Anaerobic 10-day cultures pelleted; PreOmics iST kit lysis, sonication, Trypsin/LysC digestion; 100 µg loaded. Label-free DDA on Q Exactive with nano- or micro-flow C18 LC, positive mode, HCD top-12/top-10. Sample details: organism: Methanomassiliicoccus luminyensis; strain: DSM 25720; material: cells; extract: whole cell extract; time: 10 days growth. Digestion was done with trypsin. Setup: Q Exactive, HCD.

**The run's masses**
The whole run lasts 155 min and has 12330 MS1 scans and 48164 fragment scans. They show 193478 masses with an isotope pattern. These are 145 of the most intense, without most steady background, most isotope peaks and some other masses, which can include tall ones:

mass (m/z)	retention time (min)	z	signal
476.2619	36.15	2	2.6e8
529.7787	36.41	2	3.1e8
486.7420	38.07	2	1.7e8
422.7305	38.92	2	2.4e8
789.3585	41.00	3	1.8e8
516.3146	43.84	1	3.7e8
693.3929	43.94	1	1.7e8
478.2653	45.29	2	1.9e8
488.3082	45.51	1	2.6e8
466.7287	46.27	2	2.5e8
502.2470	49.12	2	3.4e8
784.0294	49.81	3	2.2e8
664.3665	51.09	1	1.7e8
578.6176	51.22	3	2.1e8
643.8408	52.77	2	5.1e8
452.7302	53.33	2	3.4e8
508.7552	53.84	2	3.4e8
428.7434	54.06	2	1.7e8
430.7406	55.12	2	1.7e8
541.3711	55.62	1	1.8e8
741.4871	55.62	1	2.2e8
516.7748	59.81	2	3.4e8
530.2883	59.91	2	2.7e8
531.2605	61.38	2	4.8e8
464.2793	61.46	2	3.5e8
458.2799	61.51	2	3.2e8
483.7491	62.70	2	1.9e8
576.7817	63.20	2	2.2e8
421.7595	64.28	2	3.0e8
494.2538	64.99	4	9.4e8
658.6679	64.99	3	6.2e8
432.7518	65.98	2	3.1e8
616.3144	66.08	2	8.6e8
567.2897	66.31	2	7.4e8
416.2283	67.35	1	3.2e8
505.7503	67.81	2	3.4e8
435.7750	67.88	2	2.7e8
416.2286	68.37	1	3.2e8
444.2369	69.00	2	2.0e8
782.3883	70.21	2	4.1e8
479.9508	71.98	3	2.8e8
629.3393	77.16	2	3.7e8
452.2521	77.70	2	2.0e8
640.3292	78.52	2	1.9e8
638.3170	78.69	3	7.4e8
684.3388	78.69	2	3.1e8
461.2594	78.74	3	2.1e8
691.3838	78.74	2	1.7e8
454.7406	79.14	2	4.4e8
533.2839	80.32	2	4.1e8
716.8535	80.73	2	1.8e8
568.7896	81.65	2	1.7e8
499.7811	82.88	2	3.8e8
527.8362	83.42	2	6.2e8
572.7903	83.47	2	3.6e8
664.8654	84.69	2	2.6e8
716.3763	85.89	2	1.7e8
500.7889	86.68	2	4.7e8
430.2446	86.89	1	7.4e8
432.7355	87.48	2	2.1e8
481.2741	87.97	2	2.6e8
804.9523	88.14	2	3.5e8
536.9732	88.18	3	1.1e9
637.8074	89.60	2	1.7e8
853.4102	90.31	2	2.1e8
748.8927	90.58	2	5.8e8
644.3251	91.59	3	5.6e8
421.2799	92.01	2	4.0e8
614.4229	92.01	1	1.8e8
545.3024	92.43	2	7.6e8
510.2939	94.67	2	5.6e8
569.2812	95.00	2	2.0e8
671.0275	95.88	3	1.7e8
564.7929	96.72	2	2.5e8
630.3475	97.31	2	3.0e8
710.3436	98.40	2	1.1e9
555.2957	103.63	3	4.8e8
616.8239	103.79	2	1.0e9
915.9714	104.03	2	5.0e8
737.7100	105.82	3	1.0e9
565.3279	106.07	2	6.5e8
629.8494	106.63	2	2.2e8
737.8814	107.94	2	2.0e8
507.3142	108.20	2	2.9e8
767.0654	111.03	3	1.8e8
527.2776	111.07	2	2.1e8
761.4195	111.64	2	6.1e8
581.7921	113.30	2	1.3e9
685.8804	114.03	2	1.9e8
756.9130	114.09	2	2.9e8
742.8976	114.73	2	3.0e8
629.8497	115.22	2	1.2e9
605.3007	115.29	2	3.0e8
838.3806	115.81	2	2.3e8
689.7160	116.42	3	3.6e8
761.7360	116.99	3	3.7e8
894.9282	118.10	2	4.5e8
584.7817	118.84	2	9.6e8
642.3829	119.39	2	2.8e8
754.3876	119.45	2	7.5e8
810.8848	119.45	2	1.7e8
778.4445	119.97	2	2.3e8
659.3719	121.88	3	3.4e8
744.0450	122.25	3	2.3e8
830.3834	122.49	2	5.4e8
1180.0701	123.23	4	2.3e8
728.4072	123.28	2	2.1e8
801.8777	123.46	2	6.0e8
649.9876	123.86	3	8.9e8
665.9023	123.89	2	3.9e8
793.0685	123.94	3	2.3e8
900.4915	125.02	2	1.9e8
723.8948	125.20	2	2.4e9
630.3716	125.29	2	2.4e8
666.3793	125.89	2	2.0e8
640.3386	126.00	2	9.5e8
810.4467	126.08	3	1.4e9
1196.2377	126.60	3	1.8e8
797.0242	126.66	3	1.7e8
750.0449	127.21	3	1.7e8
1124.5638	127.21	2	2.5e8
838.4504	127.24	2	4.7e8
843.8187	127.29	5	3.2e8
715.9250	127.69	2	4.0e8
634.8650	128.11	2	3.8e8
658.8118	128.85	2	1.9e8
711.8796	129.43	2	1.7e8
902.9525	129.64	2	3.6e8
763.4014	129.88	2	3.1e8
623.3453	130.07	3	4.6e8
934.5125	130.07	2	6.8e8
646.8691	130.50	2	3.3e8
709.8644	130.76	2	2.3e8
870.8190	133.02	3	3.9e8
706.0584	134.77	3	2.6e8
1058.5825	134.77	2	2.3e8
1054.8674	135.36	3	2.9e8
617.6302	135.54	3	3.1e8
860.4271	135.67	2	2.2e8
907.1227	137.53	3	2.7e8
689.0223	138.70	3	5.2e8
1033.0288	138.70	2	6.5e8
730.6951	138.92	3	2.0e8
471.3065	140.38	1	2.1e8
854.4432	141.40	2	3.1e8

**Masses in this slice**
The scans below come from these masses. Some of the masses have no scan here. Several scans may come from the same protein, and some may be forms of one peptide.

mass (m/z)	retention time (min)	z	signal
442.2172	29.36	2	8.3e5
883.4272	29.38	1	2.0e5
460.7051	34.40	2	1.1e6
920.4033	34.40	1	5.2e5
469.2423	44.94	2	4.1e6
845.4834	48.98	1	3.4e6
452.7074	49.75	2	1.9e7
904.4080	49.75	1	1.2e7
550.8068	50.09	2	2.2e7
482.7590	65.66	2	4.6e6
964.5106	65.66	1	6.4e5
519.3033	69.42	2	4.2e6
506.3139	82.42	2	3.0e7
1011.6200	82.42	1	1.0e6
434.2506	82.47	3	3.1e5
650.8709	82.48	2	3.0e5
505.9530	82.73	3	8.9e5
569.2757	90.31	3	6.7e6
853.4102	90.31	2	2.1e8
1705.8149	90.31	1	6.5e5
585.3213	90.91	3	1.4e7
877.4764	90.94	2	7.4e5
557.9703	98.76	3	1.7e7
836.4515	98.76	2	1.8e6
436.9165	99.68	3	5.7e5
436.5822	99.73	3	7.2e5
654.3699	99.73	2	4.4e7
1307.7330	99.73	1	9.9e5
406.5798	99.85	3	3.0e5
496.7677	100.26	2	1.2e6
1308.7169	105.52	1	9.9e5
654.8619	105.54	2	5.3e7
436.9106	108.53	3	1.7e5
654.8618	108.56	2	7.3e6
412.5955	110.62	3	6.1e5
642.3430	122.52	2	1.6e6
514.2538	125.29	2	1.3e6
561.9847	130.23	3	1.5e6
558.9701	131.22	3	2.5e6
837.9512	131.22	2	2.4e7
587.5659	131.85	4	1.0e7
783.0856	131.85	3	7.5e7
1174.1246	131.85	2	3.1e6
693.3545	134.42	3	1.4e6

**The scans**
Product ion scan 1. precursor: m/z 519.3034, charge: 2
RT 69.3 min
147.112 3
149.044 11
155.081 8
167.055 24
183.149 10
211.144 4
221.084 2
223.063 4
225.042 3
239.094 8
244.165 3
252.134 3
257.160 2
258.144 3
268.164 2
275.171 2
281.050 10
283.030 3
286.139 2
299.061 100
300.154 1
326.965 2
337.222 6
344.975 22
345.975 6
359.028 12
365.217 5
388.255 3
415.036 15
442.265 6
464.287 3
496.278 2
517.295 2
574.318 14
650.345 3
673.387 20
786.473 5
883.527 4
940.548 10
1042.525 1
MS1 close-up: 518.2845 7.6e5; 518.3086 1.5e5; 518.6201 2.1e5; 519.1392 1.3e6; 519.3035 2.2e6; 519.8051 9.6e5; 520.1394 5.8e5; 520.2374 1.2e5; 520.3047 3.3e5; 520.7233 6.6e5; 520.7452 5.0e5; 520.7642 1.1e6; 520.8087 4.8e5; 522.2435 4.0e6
Match: PGPIVGELQK [secure, 99%]
Assignments:
673.387,y6
574.318,y5
940.548,y9
155.081,b2
442.265,y8²⁺
337.222,a4
365.217,b4
786.473,y7
883.527,y8
388.255,y3
464.287,b5
258.144,y2-NH3
252.134,b3
650.345,b7
147.112,y1
275.171,y2
268.164,internal GPI
286.139,internal VGE
517.295,y4
496.278,internal PIVGE
257.160,y2-H2O
300.154,internal GEL

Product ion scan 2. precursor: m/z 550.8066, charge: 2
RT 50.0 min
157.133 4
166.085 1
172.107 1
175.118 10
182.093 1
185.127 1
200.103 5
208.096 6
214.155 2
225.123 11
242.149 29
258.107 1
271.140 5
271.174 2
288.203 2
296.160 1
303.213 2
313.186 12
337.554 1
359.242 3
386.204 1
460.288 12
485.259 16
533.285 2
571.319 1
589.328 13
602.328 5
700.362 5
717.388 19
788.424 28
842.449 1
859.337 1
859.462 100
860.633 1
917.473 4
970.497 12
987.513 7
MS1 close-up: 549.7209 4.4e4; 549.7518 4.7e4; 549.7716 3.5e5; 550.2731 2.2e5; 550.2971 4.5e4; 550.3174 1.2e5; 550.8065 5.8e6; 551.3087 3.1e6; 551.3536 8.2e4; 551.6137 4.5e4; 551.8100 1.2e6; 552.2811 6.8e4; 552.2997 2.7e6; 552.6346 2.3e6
Match: IQAAQETAVR(+14.02) [favoured, 80%]
Assignments:
859.462,y8
242.149,b2
788.424,y7
717.388,y6
485.259,y9-H2O²⁺
589.328,y5
460.288,y4
313.186,b3
970.497,y9-NH3
225.123,b2-NH3
987.513,y9
271.140,internal QAA
700.362,y6-NH3
200.103,internal QA
359.242,y3
214.155,a2
288.203,y2
271.174,y2-NH3
386.204,y7-NH3²⁺
296.160,b3-NH3
571.319,y5-H2O
172.107,y1-NH3
258.107,internal QE

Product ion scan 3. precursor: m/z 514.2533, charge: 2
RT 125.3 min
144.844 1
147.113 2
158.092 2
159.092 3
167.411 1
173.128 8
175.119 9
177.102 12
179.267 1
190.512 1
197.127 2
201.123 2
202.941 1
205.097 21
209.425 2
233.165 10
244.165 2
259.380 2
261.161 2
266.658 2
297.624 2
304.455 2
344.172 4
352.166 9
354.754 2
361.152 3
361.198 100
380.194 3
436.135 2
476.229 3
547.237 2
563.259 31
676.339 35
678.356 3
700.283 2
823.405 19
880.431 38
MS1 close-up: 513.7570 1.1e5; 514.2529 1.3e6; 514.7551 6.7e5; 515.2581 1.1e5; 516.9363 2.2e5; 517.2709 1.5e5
Match: FGFLSDWR [secure, 99%]
Assignments:
361.198,y2
880.431,y7
676.339,y5
563.259,y4
205.097,b2
823.405,y6
177.102,a2
233.165,internal FL-CO
175.119,y1
352.166,b3
173.128,internal LS-CO
344.172,y2-NH3
159.092,W immonium
476.229,y3
201.123,internal LS
158.092,y1-NH3
261.161,internal FL

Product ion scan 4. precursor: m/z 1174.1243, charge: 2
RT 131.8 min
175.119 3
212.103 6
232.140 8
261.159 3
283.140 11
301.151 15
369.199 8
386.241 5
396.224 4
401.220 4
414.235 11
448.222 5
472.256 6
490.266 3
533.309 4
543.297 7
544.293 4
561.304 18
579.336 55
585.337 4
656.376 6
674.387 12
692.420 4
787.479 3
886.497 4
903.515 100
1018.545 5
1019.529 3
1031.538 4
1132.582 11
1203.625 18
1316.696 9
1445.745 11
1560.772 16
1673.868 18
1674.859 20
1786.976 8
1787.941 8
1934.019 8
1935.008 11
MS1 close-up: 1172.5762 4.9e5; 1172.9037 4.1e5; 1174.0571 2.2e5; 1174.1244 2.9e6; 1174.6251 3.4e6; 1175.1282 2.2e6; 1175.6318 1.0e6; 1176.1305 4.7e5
Match: AASAIFILDELANDPNIPLHGR [secure, 99%]
Assignments:
903.515,y8
579.336,y5
1674.859,y15 iso1
1203.625,y11
1673.868,y15
561.304,b6
1560.772,y14
301.151,b4
674.387,b7
283.140,b4-H2O
1935.008,y17 iso1
1445.745,y13
414.235,b5
1132.582,y10
1316.696,y12
232.140,y2
1934.019,y17
369.199,y3
543.297,b6-H2O
212.103,b3-H2O
656.376,b7-H2O
386.241,a5
1018.545,y9
886.497,y8-NH3
1031.538,b10
692.420,y6
533.309,a6
396.224,b5-H2O
175.119,y1
261.159,internal IF
787.479,b8

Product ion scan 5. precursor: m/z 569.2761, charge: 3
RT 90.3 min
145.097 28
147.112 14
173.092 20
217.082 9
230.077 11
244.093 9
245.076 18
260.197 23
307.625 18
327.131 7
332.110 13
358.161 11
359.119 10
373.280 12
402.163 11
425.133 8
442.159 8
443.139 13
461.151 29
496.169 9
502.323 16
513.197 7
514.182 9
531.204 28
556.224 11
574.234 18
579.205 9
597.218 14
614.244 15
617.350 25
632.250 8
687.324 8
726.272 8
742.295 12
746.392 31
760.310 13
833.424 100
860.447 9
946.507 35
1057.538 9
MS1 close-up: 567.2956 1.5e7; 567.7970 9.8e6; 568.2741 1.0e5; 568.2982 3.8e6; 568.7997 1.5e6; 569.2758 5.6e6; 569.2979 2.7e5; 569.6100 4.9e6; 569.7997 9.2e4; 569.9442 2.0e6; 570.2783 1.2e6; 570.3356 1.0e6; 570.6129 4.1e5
Match: TADNETQLSEDEILK [secure, 99%]
Assignments:
833.424,y7
946.507,y8
746.392,y6
461.151,internal SEDE
531.204,b5
145.097,a2
617.350,y5
260.197,y2
173.092,b2
245.076,internal ED
502.323,y4
614.244,b6-H2O
147.112,y1
332.110,internal SED
760.310,b7
373.280,y3
742.295,b7-H2O
402.163,b4
358.161,internal DEI
230.077,internal DN
359.119,internal DNE
217.082,internal SE
1057.538,y9-NH3
514.182,b5-NH3
244.093,internal NE
632.250,b6
513.197,b5-H2O

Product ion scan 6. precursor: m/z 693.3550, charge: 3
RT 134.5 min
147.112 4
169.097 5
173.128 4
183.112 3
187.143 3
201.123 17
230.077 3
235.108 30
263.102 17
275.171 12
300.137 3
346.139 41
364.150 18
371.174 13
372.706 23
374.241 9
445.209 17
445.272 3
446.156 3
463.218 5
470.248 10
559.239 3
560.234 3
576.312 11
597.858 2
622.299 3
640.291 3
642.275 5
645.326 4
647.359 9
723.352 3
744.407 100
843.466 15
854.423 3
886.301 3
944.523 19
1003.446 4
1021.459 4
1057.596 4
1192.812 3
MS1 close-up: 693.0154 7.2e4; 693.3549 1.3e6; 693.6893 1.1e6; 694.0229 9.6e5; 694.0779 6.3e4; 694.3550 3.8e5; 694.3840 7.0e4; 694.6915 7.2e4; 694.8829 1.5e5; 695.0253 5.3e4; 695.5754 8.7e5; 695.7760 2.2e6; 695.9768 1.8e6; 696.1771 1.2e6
Match: DFSVLSGDDALTLPAMAVGAK [favoured, 80%]; alternatively DFSLVSGDDALTLPAMAVGAK [outside chance, 10%]
Assignments for the first candidate:
744.407,y8
235.108,a2
372.706,y8²⁺
263.102,b2
201.123,y2-NH3
371.174,internal PAMA
275.171,y3
576.312,y6
374.241,y4
647.359,y7
169.097,internal PA
147.112,y1
300.137,internal PAM
445.272,y5

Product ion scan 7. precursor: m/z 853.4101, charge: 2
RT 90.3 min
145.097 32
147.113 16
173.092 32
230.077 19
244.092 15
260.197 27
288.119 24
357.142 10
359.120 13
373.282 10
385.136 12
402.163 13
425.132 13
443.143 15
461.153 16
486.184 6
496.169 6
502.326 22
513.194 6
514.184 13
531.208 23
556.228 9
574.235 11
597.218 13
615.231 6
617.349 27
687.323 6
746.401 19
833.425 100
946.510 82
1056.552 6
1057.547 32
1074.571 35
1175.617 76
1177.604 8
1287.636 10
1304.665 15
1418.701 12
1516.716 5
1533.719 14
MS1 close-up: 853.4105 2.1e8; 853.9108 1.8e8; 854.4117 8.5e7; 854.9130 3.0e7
The same neutral mass as scan 5, in a different charge state and at about the same time. Recurring here: scan 5's y1, y2, y3, y4, y5, y6, y7 and y8.
Match: TADNETQLSEDEILK [secure, 99%]
Assignments:
833.425,y7
946.510,y8
1175.617,y10
1074.571,y9
173.092,b2
145.097,a2
1057.547,y9-NH3
260.197,y2
617.349,y5
288.119,b3
531.208,b5
502.326,y4
746.401,y6
230.077,internal DN
147.113,y1
461.153,internal SEDE
1304.665,y11
244.092,internal NE
1533.719,y13
514.184,b5-NH3
359.120,internal DNE
402.163,b4
1418.701,y12
385.136,b4-NH3
373.282,y3
1287.636,y11-NH3
513.194,b5-H2O
1056.552,y9-H2O
615.231,b6-NH3
1516.716,y13-NH3

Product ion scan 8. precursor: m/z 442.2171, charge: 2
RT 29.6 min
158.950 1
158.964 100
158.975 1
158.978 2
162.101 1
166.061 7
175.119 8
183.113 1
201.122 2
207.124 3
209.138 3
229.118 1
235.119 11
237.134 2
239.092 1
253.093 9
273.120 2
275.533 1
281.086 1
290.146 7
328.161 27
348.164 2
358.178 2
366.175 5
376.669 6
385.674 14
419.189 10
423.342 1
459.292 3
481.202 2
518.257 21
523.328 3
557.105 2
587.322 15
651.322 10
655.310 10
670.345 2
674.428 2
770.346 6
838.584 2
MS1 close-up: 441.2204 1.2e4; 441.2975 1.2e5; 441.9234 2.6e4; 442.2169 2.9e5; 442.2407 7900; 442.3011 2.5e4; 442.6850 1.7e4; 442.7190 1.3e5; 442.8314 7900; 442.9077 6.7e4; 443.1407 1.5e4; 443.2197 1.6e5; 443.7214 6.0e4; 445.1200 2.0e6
Match: IDHVEDR [secure, 99%]
Assignments:
328.161,y5²⁺
518.257,y4
385.674,y6²⁺
655.310,y5
419.189,y3
175.119,y1
290.146,y2
770.346,y6
376.669,y6-H2O²⁺
366.175,b3
348.164,b3-H2O
481.202,internal DHVE
201.122,a2
273.120,y2-NH3
229.118,b2

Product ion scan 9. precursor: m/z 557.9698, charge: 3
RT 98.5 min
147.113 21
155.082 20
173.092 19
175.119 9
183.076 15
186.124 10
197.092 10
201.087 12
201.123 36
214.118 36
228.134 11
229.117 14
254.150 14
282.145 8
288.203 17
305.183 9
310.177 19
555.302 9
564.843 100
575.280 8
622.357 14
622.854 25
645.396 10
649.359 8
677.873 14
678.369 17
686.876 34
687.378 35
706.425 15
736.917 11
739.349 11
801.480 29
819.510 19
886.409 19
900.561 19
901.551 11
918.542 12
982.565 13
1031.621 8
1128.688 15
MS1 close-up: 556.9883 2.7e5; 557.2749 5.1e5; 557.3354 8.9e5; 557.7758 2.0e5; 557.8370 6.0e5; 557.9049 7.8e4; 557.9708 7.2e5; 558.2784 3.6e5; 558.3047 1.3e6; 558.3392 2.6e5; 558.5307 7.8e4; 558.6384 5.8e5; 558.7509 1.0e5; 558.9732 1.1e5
Match: EAVEDPLLRPELYK [secure, 99%]
Assignments:
564.843,y9²⁺
201.123,internal VE-CO
687.378,y11²⁺ iso1
686.876,y11²⁺
147.113,y1
173.092,a2
310.177,y2
678.369,y11-NH3²⁺
706.425,internal PLLRPE
183.076,b2-H2O
1128.688,y9
229.117,internal VE
677.873,y11-H2O²⁺
622.357,y10²⁺
918.542,y7
201.087,b2
282.145,b3-H2O
649.359,y5
1031.621,y8

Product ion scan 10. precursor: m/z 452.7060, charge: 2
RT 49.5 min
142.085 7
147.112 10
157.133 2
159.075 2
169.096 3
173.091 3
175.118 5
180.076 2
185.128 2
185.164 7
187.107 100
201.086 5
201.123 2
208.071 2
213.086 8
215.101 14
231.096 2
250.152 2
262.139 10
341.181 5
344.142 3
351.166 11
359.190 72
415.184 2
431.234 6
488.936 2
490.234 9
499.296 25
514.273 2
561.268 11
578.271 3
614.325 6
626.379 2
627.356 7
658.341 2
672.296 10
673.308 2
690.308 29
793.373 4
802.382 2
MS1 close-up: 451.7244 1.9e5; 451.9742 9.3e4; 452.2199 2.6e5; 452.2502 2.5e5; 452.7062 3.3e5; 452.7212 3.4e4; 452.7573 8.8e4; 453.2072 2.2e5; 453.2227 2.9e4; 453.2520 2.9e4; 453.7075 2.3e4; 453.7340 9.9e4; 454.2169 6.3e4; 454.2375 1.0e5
Match: DVEAMPDK [secure, 99%]
Assignments:
187.107,a2
359.190,y3
690.308,y6
215.101,b2
561.268,y5
147.112,y1
672.296,y6-H2O
262.139,y2
490.234,y4
213.086,internal PD
201.086,internal EA
341.181,y3-H2O
173.091,internal EA-CO
344.142,b3
415.184,b4

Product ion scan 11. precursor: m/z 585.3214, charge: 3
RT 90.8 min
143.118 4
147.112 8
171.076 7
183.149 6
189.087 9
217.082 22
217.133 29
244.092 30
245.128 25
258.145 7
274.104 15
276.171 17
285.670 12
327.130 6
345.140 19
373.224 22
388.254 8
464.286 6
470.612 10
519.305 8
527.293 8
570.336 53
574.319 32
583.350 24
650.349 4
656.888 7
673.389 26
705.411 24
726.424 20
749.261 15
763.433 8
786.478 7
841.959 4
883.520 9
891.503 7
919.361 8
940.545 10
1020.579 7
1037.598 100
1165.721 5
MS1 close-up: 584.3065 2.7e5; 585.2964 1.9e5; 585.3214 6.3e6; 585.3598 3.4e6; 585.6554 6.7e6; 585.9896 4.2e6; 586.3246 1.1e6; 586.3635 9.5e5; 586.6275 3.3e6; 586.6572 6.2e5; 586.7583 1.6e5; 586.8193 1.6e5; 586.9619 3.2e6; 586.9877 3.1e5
Against scan 1, this peptide measures about 716.35 Da heavier. The peaks in common include scan 1's y1, y3, y5, y6, y7, y8 and y9.
Match: AGDTPFKPGPIVGELQK [secure, 99%]
Assignments:
1037.598,y10
574.319,y5
244.092,b3
217.133,internal PF-CO
673.389,y6
245.128,internal PF
705.411,y13²⁺
583.350,y11²⁺
373.224,internal PFK
217.082,internal DT
345.140,b4
276.171,internal FK
274.104,internal GDT
940.545,y9
883.520,y8
189.087,internal DT-CO
388.254,y3
527.293,internal PFKPG
147.112,y1
519.305,y10²⁺
786.478,y7
656.888,y12²⁺
1020.579,y10-NH3
258.145,y2-NH3
464.286,internal PGPIV
327.130,b4-H2O
841.959,y16²⁺

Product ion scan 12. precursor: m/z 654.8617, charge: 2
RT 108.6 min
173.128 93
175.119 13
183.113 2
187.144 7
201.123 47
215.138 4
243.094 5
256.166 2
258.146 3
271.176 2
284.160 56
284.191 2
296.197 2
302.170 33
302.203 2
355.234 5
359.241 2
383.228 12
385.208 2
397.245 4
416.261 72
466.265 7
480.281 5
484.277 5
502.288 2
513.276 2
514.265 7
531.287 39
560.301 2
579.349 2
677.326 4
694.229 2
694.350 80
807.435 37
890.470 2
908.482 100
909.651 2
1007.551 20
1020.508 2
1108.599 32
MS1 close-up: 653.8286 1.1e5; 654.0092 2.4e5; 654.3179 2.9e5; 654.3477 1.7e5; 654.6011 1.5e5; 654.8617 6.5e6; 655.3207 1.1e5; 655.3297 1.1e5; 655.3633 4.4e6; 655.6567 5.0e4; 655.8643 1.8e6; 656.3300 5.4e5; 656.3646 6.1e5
Match: SITVTLYN(+0.98)GAIR [secure, 99%]
Assignments:
908.482,y8
173.128,a2
694.350,y6
416.261,y4
284.160,b3-H2O
201.123,b2
531.287,y5
807.435,y7
302.170,b3
1108.599,y10
1007.551,y9
175.119,y1
383.228,b4-H2O
514.265,y5-NH3
187.144,internal IT-CO
484.277,b5-H2O
215.138,internal IT
677.326,y6-NH3
183.113,b2-H2O
359.241,y3
502.288,b5
271.176,y2-NH3
890.470,y8-H2O

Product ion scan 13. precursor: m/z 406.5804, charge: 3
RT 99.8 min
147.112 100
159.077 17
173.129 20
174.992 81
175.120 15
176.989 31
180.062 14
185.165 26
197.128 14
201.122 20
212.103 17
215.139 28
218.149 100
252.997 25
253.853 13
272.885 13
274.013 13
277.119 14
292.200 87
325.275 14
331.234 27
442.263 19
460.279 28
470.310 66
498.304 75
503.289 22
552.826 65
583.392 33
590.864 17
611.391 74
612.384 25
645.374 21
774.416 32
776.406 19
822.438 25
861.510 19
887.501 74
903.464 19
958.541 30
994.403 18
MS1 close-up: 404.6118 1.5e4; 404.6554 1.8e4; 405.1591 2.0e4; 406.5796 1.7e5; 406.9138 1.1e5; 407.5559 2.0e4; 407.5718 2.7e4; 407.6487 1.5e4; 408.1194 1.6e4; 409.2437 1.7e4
Match: LVRELFELAK [secure, 99%]
Assignments:
147.112,y1
218.149,y2
498.304,b4
887.501,b7
611.391,b5
470.310,a4
552.826,y9²⁺
583.392,a5
460.279,y4
331.234,y3
185.165,a2
503.289,y8²⁺
201.122,y2-NH3
442.263,y4-H2O
277.119,internal FE

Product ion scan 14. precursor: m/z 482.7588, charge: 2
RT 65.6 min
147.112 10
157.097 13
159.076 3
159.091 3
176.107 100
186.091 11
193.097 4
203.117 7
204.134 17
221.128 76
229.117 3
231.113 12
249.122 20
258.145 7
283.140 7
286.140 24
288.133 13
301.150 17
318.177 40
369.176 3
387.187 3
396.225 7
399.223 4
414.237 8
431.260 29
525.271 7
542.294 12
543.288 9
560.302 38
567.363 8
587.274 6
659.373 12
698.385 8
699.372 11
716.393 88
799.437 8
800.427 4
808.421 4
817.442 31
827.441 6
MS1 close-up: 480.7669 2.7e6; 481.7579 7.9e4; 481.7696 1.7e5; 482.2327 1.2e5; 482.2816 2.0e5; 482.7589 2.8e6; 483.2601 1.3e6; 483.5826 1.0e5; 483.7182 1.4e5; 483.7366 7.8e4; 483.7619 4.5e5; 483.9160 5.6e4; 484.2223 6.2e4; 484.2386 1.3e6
Match: FTGVELNGK [secure, 99%]
Assignments:
716.393,y7
221.128,a2
318.177,y3
560.302,y5
817.442,y8
431.260,y4
286.140,internal GVE
249.122,b2
301.150,y3-NH3
204.134,y2
157.097,internal GV
288.133,b3-H2O
659.373,y6
542.294,y5-H2O
231.113,b2-H2O
699.372,y7-NH3
147.112,y1
698.385,y7-H2O
799.437,y8-H2O
414.237,y4-NH3
258.145,internal TGV
399.223,internal GVEL
387.187,internal TGVE
159.076,internal TG
229.117,internal VE

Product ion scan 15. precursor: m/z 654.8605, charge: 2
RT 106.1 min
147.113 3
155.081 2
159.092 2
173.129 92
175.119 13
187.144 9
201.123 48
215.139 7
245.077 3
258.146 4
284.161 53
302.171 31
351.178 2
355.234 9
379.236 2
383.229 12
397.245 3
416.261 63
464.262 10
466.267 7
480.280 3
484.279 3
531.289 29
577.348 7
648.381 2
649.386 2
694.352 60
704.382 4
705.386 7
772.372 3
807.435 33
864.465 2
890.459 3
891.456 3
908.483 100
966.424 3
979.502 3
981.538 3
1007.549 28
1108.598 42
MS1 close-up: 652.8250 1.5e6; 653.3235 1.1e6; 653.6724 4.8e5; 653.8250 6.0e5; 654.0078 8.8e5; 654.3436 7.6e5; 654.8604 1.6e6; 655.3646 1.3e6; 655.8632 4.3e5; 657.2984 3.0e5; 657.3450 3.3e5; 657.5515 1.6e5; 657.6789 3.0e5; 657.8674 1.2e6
Same precursor as scan 12, but 3 min earlier. Shared peaks include that scan's y1, y4, y5, y6, y7, y8, y9 and y10.
Match: SITVTLYN(+0.98)GAIR [secure, 99%]
Assignments:
908.483,y8
173.129,a2
416.261,y4
694.352,y6
284.161,b3-H2O
201.123,b2
1108.598,y10
807.435,y7
302.171,b3
531.289,y5
1007.549,y9
175.119,y1
383.229,b4-H2O
187.144,internal IT-CO
215.139,internal IT
484.279,b5-H2O
891.456,y8-NH3

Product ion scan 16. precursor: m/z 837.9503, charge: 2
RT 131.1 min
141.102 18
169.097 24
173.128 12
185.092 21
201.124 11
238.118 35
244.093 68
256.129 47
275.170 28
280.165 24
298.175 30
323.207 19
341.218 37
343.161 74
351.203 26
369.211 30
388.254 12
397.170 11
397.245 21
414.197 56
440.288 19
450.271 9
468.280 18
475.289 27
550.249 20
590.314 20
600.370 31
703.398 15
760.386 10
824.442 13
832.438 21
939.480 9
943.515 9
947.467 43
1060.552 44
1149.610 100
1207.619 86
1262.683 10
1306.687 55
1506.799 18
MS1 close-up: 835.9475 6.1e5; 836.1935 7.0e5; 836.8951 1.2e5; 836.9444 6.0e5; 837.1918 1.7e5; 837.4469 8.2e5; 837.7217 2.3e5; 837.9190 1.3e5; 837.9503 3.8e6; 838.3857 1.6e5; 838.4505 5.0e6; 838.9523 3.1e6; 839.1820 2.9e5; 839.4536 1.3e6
Match: APSIVFIDELDSIGAK [secure, 99%]
Assignments:
1207.619,y11
1306.687,y12
256.129,b3
1060.552,y10
947.467,y9
341.218,a4
238.118,b3-H2O
298.175,internal PSI
369.211,b4
275.170,y3
475.289,y5
351.203,b4-H2O
169.097,b2
280.165,internal PSI-H2O
397.245,internal PSIV
185.092,internal PS
832.438,y8
590.314,y6
440.288,a5
141.102,a2
1506.799,y14
468.280,b5
703.398,y7
388.254,y4
201.124,y2-NH3
450.271,b5-H2O

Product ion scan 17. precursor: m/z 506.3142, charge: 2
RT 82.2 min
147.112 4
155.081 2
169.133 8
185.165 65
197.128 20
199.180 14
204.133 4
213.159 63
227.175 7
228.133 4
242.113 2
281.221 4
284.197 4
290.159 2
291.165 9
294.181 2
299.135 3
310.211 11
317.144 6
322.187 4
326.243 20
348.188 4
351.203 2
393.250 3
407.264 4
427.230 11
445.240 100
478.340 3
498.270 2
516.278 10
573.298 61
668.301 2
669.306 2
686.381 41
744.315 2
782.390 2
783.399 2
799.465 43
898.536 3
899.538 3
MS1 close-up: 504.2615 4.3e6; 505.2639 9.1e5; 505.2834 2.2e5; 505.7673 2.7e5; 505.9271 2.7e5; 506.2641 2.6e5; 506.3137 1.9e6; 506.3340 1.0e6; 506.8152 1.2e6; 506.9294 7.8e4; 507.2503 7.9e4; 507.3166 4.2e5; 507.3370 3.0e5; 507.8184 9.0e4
Match: IVLLGAPGSGK [secure, 99%]
Assignments:
445.240,y5
185.165,a2
213.159,b2
573.298,y7
799.465,y9
686.381,y8
326.243,b3
199.180,internal LL-CO
427.230,y5-H2O
516.278,y6
291.165,y3
227.175,internal LL
284.197,internal LLG
204.133,y2
348.188,y4
147.112,y1
478.340,b5-H2O
299.135,internal PGSG
898.536,y10
242.113,internal PGS
498.270,y6-H2O
155.081,internal PG

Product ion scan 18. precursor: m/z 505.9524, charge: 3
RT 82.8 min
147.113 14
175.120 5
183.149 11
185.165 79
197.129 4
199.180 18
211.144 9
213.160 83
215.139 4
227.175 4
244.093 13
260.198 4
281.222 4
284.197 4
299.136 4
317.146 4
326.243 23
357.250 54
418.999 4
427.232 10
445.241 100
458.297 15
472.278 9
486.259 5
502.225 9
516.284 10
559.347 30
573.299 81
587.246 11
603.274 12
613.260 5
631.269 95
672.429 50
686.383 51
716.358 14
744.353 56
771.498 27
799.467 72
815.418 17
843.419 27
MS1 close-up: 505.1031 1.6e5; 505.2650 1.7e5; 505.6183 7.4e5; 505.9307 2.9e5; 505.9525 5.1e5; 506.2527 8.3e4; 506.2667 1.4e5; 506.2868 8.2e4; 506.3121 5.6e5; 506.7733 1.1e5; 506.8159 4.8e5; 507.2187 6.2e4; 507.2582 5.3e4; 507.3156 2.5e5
Match: MDEKIVLLGAPGSGK via the M+1 peak [probable, 85%]
Assignments:
445.241,y5
573.299,y7
799.467,y9
686.383,y8
326.243,internal IVL
716.358,b6
147.113,y1
427.232,y5-H2O
486.259,internal DEKI
284.197,internal LLG
299.136,internal PGSG

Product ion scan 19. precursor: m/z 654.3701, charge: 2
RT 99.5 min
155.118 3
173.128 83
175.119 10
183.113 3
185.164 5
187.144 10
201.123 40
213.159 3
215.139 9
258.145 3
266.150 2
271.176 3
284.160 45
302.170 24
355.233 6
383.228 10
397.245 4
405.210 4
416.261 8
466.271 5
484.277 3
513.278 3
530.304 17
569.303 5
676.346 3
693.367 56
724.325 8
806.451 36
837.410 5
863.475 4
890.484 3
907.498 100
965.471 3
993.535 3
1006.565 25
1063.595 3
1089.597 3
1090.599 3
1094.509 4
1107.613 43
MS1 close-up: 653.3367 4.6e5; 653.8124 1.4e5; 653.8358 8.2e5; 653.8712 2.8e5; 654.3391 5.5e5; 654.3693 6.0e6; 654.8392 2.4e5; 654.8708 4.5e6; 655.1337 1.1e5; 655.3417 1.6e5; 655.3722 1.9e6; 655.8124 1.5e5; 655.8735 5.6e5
Relative to scan 15, the neutral mass is about 0.98 Da lighter. The peaks in common include scan 15's b2, b3, y1 and y4. Moved by the same mass: scan 15's y5 to 530.304, y6 to 693.367, y7 to 806.451, y8 to 907.498, y9 to 1006.565.
Match: SITVTLYNGAIR [secure, 99%]
Assignments:
907.498,y8
173.128,a2
693.367,y6
284.160,b3-H2O
1107.613,y10
201.123,b2
806.451,y7
1006.565,y9
302.170,b3
530.304,y5
383.228,b4-H2O
175.119,y1
187.144,internal IT-CO
215.139,internal IT
416.261,y4
271.176,y2-NH3
676.346,y6-NH3
1090.599,y10-H2O iso1
513.278,y5-NH3
1089.597,y10-H2O
484.277,b5-H2O
183.113,b2-H2O

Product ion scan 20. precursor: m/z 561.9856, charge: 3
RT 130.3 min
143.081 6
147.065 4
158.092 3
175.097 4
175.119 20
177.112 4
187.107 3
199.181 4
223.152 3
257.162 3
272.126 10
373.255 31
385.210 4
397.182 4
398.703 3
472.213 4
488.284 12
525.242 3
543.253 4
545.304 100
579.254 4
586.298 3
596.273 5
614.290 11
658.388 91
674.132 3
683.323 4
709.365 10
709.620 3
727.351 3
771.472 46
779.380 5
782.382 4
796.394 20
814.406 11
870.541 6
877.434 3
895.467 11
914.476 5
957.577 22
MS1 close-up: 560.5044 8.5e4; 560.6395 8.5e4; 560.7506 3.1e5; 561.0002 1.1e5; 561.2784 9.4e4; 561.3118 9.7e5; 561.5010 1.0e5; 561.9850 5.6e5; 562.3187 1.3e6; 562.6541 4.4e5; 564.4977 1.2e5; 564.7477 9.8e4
Match: GAGGTAQALSVLIGDVVR [favoured, 80%]; alternatively AAGGTGQALSVLIGDVVR [outside chance, 10%]
Assignments for the first candidate:
545.304,y5
658.388,y6
771.472,y7
373.255,y3
957.577,y9
796.394,b10-H2O
175.119,y1
488.284,y4
614.290,b8
814.406,b10
895.467,b11-H2O
272.126,internal GDV
709.365,b9-H2O
870.541,y8
596.273,b8-H2O
543.253,b7
385.210,internal IGDV
397.182,b6-H2O
525.242,b7-H2O
586.298,a8
257.162,y2-NH3
158.092,a3
187.107,internal SV

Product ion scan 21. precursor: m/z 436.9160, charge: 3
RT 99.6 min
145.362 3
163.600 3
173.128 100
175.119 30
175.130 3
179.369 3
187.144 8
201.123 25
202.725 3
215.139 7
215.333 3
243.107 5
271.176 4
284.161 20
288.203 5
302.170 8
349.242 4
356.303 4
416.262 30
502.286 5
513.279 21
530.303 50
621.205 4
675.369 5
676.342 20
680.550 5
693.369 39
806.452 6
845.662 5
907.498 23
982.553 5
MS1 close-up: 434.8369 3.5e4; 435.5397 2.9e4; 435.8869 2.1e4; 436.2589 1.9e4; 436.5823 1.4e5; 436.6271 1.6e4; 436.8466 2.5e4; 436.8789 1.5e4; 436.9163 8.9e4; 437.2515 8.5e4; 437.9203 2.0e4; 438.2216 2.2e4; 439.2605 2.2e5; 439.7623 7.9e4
Match: SITVTLYNGAIR via the M+1 peak [secure, 99%]
Assignments:
173.128,a2
530.303,y5
693.369,y6
175.119,y1
416.262,y4
201.123,b2
907.498,y8
513.279,y5-NH3
676.342,y6-NH3
284.161,b3-H2O
187.144,internal IT-CO
302.170,b3
215.139,internal IT
806.452,y7
288.203,y2
502.286,b5
243.107,internal NGA
271.176,y2-NH3

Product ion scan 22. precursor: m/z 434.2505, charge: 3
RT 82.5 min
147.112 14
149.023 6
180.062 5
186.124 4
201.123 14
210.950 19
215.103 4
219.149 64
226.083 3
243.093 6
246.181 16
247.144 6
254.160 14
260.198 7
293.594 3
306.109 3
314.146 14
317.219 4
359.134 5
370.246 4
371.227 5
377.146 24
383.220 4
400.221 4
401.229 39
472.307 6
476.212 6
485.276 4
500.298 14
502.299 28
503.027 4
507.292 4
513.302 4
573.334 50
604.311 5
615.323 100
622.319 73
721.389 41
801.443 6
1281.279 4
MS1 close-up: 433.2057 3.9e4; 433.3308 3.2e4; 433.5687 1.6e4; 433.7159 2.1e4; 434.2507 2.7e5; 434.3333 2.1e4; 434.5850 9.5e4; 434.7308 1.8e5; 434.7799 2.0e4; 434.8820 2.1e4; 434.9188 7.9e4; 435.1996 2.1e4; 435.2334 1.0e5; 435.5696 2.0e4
Match: RPFVDIANQLK [secure, 99%]
Assignments:
615.323,b5
219.149,internal FV-CO
573.334,y5
401.229,b3
502.299,y4
314.146,internal ANQ
500.298,b4
254.160,b2
147.112,y1
260.198,y2
247.144,internal FV
801.443,y7
371.227,y3-NH3
400.221,b7²⁺
215.103,internal VD
370.246,y3-H2O
485.276,y4-NH3
383.220,b3-H2O

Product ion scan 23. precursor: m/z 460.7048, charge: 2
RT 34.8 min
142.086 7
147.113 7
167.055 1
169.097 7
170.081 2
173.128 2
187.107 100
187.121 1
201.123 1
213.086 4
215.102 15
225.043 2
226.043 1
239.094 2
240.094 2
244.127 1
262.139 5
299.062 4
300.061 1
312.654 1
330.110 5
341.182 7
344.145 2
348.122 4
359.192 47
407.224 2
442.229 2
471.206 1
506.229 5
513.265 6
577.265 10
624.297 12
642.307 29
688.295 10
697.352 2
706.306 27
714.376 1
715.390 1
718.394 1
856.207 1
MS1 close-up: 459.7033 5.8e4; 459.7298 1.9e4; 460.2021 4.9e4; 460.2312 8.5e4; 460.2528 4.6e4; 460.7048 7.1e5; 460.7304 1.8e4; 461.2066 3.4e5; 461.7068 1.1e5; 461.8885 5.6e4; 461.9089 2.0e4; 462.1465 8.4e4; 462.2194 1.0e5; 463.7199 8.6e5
Relative to scan 10, this peptide measures about 16.00 Da heavier. Recurring here: that scan's b2, b3, y1, y2 and y3. Moved by the same mass: that scan's y4 to 506.229, y5 to 577.265, y6 to 706.306.
Match: DVEAM(+15.99)PDK [secure, 99%]
Assignments:
187.107,a2
359.192,y3
642.307,y6-CH4SO
706.306,y6
215.102,b2
577.265,y5
688.295,y6-H2O
147.113,y1
341.182,y3-H2O
513.265,y5-CH4SO
330.110,internal EAM(+15.99)-H2O
506.229,y4
262.139,y2
213.086,internal PD
348.122,internal EAM(+15.99)
442.229,y4-CH4SO
344.145,b3
244.127,y2-H2O

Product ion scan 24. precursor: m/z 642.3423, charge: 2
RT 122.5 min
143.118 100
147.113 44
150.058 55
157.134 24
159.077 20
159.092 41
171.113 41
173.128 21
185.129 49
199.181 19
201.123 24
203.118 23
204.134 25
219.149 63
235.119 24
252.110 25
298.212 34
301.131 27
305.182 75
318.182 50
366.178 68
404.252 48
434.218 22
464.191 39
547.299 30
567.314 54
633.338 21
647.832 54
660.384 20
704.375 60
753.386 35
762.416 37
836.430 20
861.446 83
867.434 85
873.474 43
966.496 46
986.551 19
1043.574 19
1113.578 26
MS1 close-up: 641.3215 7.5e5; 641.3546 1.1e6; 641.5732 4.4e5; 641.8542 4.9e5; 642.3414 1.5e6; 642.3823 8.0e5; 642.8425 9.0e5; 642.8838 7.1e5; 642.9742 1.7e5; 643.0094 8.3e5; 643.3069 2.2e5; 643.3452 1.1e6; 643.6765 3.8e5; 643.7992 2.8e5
Match: GIFVNWYVTGK [secure, 99%]
Assignments:
143.118,a2
867.434,y7
305.182,y3
567.314,y5
318.182,b3
404.252,y4
966.496,y8
147.113,y1
159.092,W immonium
171.113,b2
464.191,internal NWY
753.386,y6
301.131,internal NW
1113.578,y9
204.134,y2
201.123,internal VT
434.218,y7²⁺
173.128,internal VT-CO
633.338,p-H2O²⁺
159.077,internal TG

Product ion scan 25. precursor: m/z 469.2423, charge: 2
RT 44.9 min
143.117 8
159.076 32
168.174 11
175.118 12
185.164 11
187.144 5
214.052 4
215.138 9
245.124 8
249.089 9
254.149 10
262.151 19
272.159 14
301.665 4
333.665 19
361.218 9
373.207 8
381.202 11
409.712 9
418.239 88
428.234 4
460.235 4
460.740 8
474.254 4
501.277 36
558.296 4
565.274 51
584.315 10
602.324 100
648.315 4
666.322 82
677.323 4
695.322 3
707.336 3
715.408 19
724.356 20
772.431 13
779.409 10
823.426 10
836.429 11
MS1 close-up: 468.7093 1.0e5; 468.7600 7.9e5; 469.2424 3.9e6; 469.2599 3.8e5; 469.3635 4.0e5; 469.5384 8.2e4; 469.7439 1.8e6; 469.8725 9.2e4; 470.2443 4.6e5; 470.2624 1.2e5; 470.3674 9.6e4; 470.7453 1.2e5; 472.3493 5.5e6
Match: TGLTM(+15.99)GVSR [secure, 99%]
Assignments:
602.324,y6-CH4SO
418.239,y4
666.322,y6
565.274,y5
501.277,y5-CH4SO
159.076,b2
333.665,y6²⁺
715.408,y7-CH4SO
262.151,y2
272.159,b3
772.431,y8-CH4SO
175.118,y1
836.429,y8
381.202,y7-H2O²⁺
254.149,b3-H2O
779.409,y7
409.712,y8-H2O²⁺
361.218,y3
215.138,internal LT
249.089,internal TM(+15.99)
245.124,y2-NH3
373.207,b4
187.144,internal LT-CO
648.315,y6-H2O
301.665,y6-CH4SO²⁺
460.235,p-H2O²⁺

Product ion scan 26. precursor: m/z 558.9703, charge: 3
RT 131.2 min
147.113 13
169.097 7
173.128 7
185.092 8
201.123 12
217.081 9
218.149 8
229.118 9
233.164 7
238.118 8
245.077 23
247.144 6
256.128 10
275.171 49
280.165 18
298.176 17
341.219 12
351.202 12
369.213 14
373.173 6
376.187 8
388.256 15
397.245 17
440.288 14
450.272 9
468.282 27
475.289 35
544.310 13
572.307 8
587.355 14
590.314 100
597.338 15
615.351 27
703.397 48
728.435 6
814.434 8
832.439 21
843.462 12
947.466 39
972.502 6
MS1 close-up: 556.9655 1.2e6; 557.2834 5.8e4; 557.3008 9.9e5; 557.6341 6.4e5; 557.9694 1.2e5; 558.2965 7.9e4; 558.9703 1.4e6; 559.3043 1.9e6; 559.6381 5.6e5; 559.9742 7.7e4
The same neutral mass as scan 16, in a different charge state and at about the same time. The peaks in common include that scan's b5, y3, y4, y5, y6, y7, y8 and y9.
Match: APSIVFIDELDSIGAK [secure, 99%]
Assignments:
590.314,y6
275.171,y3
703.397,y7
947.466,y9
475.289,y5
468.282,b5
615.351,b6
245.077,internal DE
832.439,y8
280.165,internal PSI-H2O
298.176,internal PSI
397.245,internal PSIV
388.256,y4
597.338,b6-H2O
587.355,a6
369.213,b4
440.288,a5
147.113,y1
544.310,internal PSIVF
843.462,b8
341.219,a4
351.202,b4-H2O
201.123,y2-NH3
256.128,b3
450.272,b5-H2O
229.118,internal ID
217.081,internal DE-CO
238.118,b3-H2O
572.307,y6-H2O
814.434,y8-H2O
218.149,y2
376.187,internal FID
185.092,internal PS
169.097,b2
247.144,internal VF
373.173,internal DSIG
728.435,b7
972.502,b9

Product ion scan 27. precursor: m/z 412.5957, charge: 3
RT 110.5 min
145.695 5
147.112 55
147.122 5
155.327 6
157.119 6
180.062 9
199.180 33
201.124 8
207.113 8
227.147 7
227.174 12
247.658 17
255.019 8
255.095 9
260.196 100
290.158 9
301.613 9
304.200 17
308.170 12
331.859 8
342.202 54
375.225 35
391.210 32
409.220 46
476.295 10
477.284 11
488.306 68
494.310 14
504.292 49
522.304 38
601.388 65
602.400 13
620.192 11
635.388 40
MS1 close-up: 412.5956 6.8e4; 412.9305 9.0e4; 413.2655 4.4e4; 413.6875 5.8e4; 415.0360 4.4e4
Match: GLHTLILLDIK [secure, 99%]
Assignments:
260.196,y2
488.306,y4
601.388,y5
147.112,y1
342.202,internal LLD
504.292,b5-H2O
409.220,b4
635.388,b6
522.304,b5
375.225,y3
199.180,internal LI-CO
391.210,b4-H2O
494.310,a5
308.170,b3
227.174,internal LI
290.158,b3-H2O

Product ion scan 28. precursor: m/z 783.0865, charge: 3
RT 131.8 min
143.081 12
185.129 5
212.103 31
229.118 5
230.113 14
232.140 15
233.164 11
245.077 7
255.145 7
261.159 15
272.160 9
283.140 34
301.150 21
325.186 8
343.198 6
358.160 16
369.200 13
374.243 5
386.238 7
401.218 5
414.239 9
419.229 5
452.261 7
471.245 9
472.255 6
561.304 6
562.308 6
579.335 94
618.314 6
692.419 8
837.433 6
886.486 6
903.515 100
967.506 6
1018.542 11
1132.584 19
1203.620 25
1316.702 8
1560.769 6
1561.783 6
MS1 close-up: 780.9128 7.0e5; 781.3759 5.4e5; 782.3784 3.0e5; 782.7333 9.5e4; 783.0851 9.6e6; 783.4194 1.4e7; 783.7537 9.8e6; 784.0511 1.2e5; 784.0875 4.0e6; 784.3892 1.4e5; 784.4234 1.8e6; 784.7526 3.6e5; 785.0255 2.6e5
Same neutral mass as scan 4, at another charge and at about the same time. The peaks in common include scan 4's y5, y6, y8, y9, y10, y11, y12 and y14.
Match: AASAIFILDELANDPNIPLHGR [secure, 99%]
Assignments:
903.515,y8
579.335,y5
283.140,b4-H2O
212.103,b3-H2O
1203.620,y11
301.150,b4
1132.584,y10
358.160,internal LDE
232.140,y2
261.159,internal IF
230.113,b3
369.200,y3
143.081,b2
233.164,internal IF-CO
1018.542,y9
471.245,internal ILDE
272.160,internal SAI
414.239,b5
1316.702,y12
325.186,internal PNI
692.419,y6
245.077,internal DE
452.261,y8²⁺
386.238,a5
967.506,y17²⁺
1561.783,y14 iso1
1560.769,y14
562.308,y5-NH3
561.304,b6
837.433,y15²⁺
343.198,internal ASAI
886.486,y8-NH3
374.243,internal IFI
185.129,internal AI
419.229,internal SAIF
229.118,internal LD

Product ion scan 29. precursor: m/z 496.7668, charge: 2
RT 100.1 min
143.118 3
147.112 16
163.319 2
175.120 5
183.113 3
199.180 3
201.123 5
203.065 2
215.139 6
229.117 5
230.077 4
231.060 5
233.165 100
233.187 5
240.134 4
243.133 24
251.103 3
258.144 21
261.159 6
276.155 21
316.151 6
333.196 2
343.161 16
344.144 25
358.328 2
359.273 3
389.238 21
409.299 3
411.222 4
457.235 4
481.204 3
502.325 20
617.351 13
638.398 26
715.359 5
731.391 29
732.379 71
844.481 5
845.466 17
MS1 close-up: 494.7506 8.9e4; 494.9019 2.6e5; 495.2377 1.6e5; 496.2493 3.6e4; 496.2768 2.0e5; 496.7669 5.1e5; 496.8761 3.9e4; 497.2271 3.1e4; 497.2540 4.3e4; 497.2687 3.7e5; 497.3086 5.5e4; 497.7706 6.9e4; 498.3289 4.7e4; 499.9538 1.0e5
Match: FIDDLLEK [uncertain, 50%]; alternatively FIDDLIEK [uncertain, 50%]
Assignments for the first candidate:
233.165,a2
732.379,y6
344.144,internal IDD
243.133,internal LE
389.238,y3
258.144,y2-H2O
276.155,y2
502.325,y4
845.466,y7
147.112,y1
617.351,y5
215.139,internal LE-CO
261.159,b2
201.123,internal ID-CO
229.117,internal ID
715.359,y6-NH3
231.060,internal DD
203.065,internal DD-CO

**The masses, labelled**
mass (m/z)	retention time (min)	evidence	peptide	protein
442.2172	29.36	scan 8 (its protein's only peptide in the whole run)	IDHVEDR	argG (rests on one peptide)
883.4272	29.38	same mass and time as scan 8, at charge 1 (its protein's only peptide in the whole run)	IDHVEDR	argG (rests on one peptide)
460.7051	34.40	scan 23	DVEAM(+15.99)PDK	Methyl-viologen-reducing hydrogenase subunit G (R9T554)
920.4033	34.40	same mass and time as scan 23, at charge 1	DVEAM(+15.99)PDK	Methyl-viologen-reducing hydrogenase subunit G (R9T554)
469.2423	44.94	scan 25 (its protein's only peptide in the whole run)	TGLTM(+15.99)GVSR	rps13p (rests on one peptide)
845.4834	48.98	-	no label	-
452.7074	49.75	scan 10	DVEAMPDK	Methyl-viologen-reducing hydrogenase subunit G (R9T554)
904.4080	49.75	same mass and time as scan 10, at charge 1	DVEAMPDK	Methyl-viologen-reducing hydrogenase subunit G (R9T554)
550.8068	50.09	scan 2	IQAAQETAVR(+14.02) (uncertain)	rps3ae, if the peptide is right
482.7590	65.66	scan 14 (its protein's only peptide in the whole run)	FTGVELNGK	D-3-phosphoglycerate dehydrogenase (M9S9A1) (rests on one peptide)
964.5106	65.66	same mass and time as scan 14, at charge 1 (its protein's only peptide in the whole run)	FTGVELNGK	D-3-phosphoglycerate dehydrogenase (M9S9A1) (rests on one peptide)
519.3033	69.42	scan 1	PGPIVGELQK	rpl10
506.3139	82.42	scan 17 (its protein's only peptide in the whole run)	IVLLGAPGSGK	adk (rests on one peptide)
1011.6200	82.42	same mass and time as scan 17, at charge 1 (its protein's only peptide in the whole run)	IVLLGAPGSGK	adk (rests on one peptide)
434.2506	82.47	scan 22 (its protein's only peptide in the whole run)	RPFVDIANQLK	Transcription regulator (R9T441) (rests on one peptide)
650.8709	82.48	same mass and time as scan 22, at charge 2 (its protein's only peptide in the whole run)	RPFVDIANQLK	Transcription regulator (R9T441) (rests on one peptide)
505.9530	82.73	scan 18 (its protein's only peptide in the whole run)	MDEKIVLLGAPGSGK via the M+1 peak	adk (rests on one peptide)
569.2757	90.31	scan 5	TADNETQLSEDEILK	Methyl-viologen-reducing hydrogenase subunit G (R9T554)
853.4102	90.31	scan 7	TADNETQLSEDEILK	Methyl-viologen-reducing hydrogenase subunit G (R9T554)
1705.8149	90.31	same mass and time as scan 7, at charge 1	TADNETQLSEDEILK	Methyl-viologen-reducing hydrogenase subunit G (R9T554)
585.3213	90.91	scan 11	AGDTPFKPGPIVGELQK	rpl10
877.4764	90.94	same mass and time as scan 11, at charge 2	AGDTPFKPGPIVGELQK	rpl10
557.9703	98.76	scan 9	EAVEDPLLRPELYK	pan
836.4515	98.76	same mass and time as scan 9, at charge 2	EAVEDPLLRPELYK	pan
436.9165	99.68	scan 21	SITVTLYNGAIR via the M+1 peak	Methyl-viologen-reducing hydrogenase subunit G (R9T554)
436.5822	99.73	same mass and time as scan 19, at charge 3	SITVTLYNGAIR	Methyl-viologen-reducing hydrogenase subunit G (R9T554)
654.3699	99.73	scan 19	SITVTLYNGAIR	Methyl-viologen-reducing hydrogenase subunit G (R9T554)
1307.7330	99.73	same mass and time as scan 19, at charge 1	SITVTLYNGAIR	Methyl-viologen-reducing hydrogenase subunit G (R9T554)
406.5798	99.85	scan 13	LVRELFELAK	pan
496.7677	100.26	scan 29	FIDDLLEK (I or L uncertain)	polC
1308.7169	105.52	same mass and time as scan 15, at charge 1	SITVTLYN(+0.98)GAIR	Methyl-viologen-reducing hydrogenase subunit G (R9T554)
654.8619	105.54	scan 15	SITVTLYN(+0.98)GAIR	Methyl-viologen-reducing hydrogenase subunit G (R9T554)
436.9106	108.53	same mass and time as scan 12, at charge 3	SITVTLYN(+0.98)GAIR	Methyl-viologen-reducing hydrogenase subunit G (R9T554)
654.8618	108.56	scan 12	SITVTLYN(+0.98)GAIR	Methyl-viologen-reducing hydrogenase subunit G (R9T554)
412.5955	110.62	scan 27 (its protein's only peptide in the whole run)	GLHTLILLDIK	dphB (rests on one peptide)
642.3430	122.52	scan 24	GIFVNWYVTGK	leuS
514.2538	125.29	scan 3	FGFLSDWR	leuS
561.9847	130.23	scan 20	GAGGTAQALSVLIGDVVR (uncertain)	-
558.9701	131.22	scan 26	APSIVFIDELDSIGAK	pan
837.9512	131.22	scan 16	APSIVFIDELDSIGAK	pan
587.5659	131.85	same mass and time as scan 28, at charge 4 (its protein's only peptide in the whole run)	AASAIFILDELANDPNIPLHGR	UPF0147 protein MMINT_16370 (R9T8A0) (rests on one peptide)
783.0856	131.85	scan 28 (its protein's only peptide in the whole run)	AASAIFILDELANDPNIPLHGR	UPF0147 protein MMINT_16370 (R9T8A0) (rests on one peptide)
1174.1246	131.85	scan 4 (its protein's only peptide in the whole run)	AASAIFILDELANDPNIPLHGR	UPF0147 protein MMINT_16370 (R9T8A0) (rests on one peptide)
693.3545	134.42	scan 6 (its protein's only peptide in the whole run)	DFSVLSGDDALTLPAMAVGAK (uncertain)	dapA, if the peptide is right (rests on one peptide)

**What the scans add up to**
- Scans 1 and 11: 2 peptides of Large ribosomal subunit protein uL10 (rpl10, R9T7V4, Methanomassiliicoccus intestinalis). These scans cover residues 123-139 of its 332 residues.
- Scans 3 and 24: 2 peptides of Leucine--tRNA ligase (leuS, U5Q1U4, Methanomassiliicoccus intestinalis). These scans cover residues 136-143 and 620-630 of its 1015 residues.
- Scans 5, 7, 10, 12, 15, 19, 21 and 23: 3 peptides of Methyl-viologen-reducing hydrogenase subunit G (MMINT_04830, R9T554, Methanomassiliicoccus intestinalis). These scans cover residues 50-69 and 287-301 of its 336 residues.
- Scans 9, 13, 16 and 26: 3 peptides of Proteasome-activating nucleotidase (pan, R9TBM1, Methanomassiliicoccus intestinalis). These scans cover residues 159-172, 226-235 and 238-253 of its 402 residues.
- Scans 17 and 18: 2 peptides of Adenylate kinase (adk, R9T8M5, Methanomassiliicoccus intestinalis). These scans cover residues 1-15 of its 212 residues.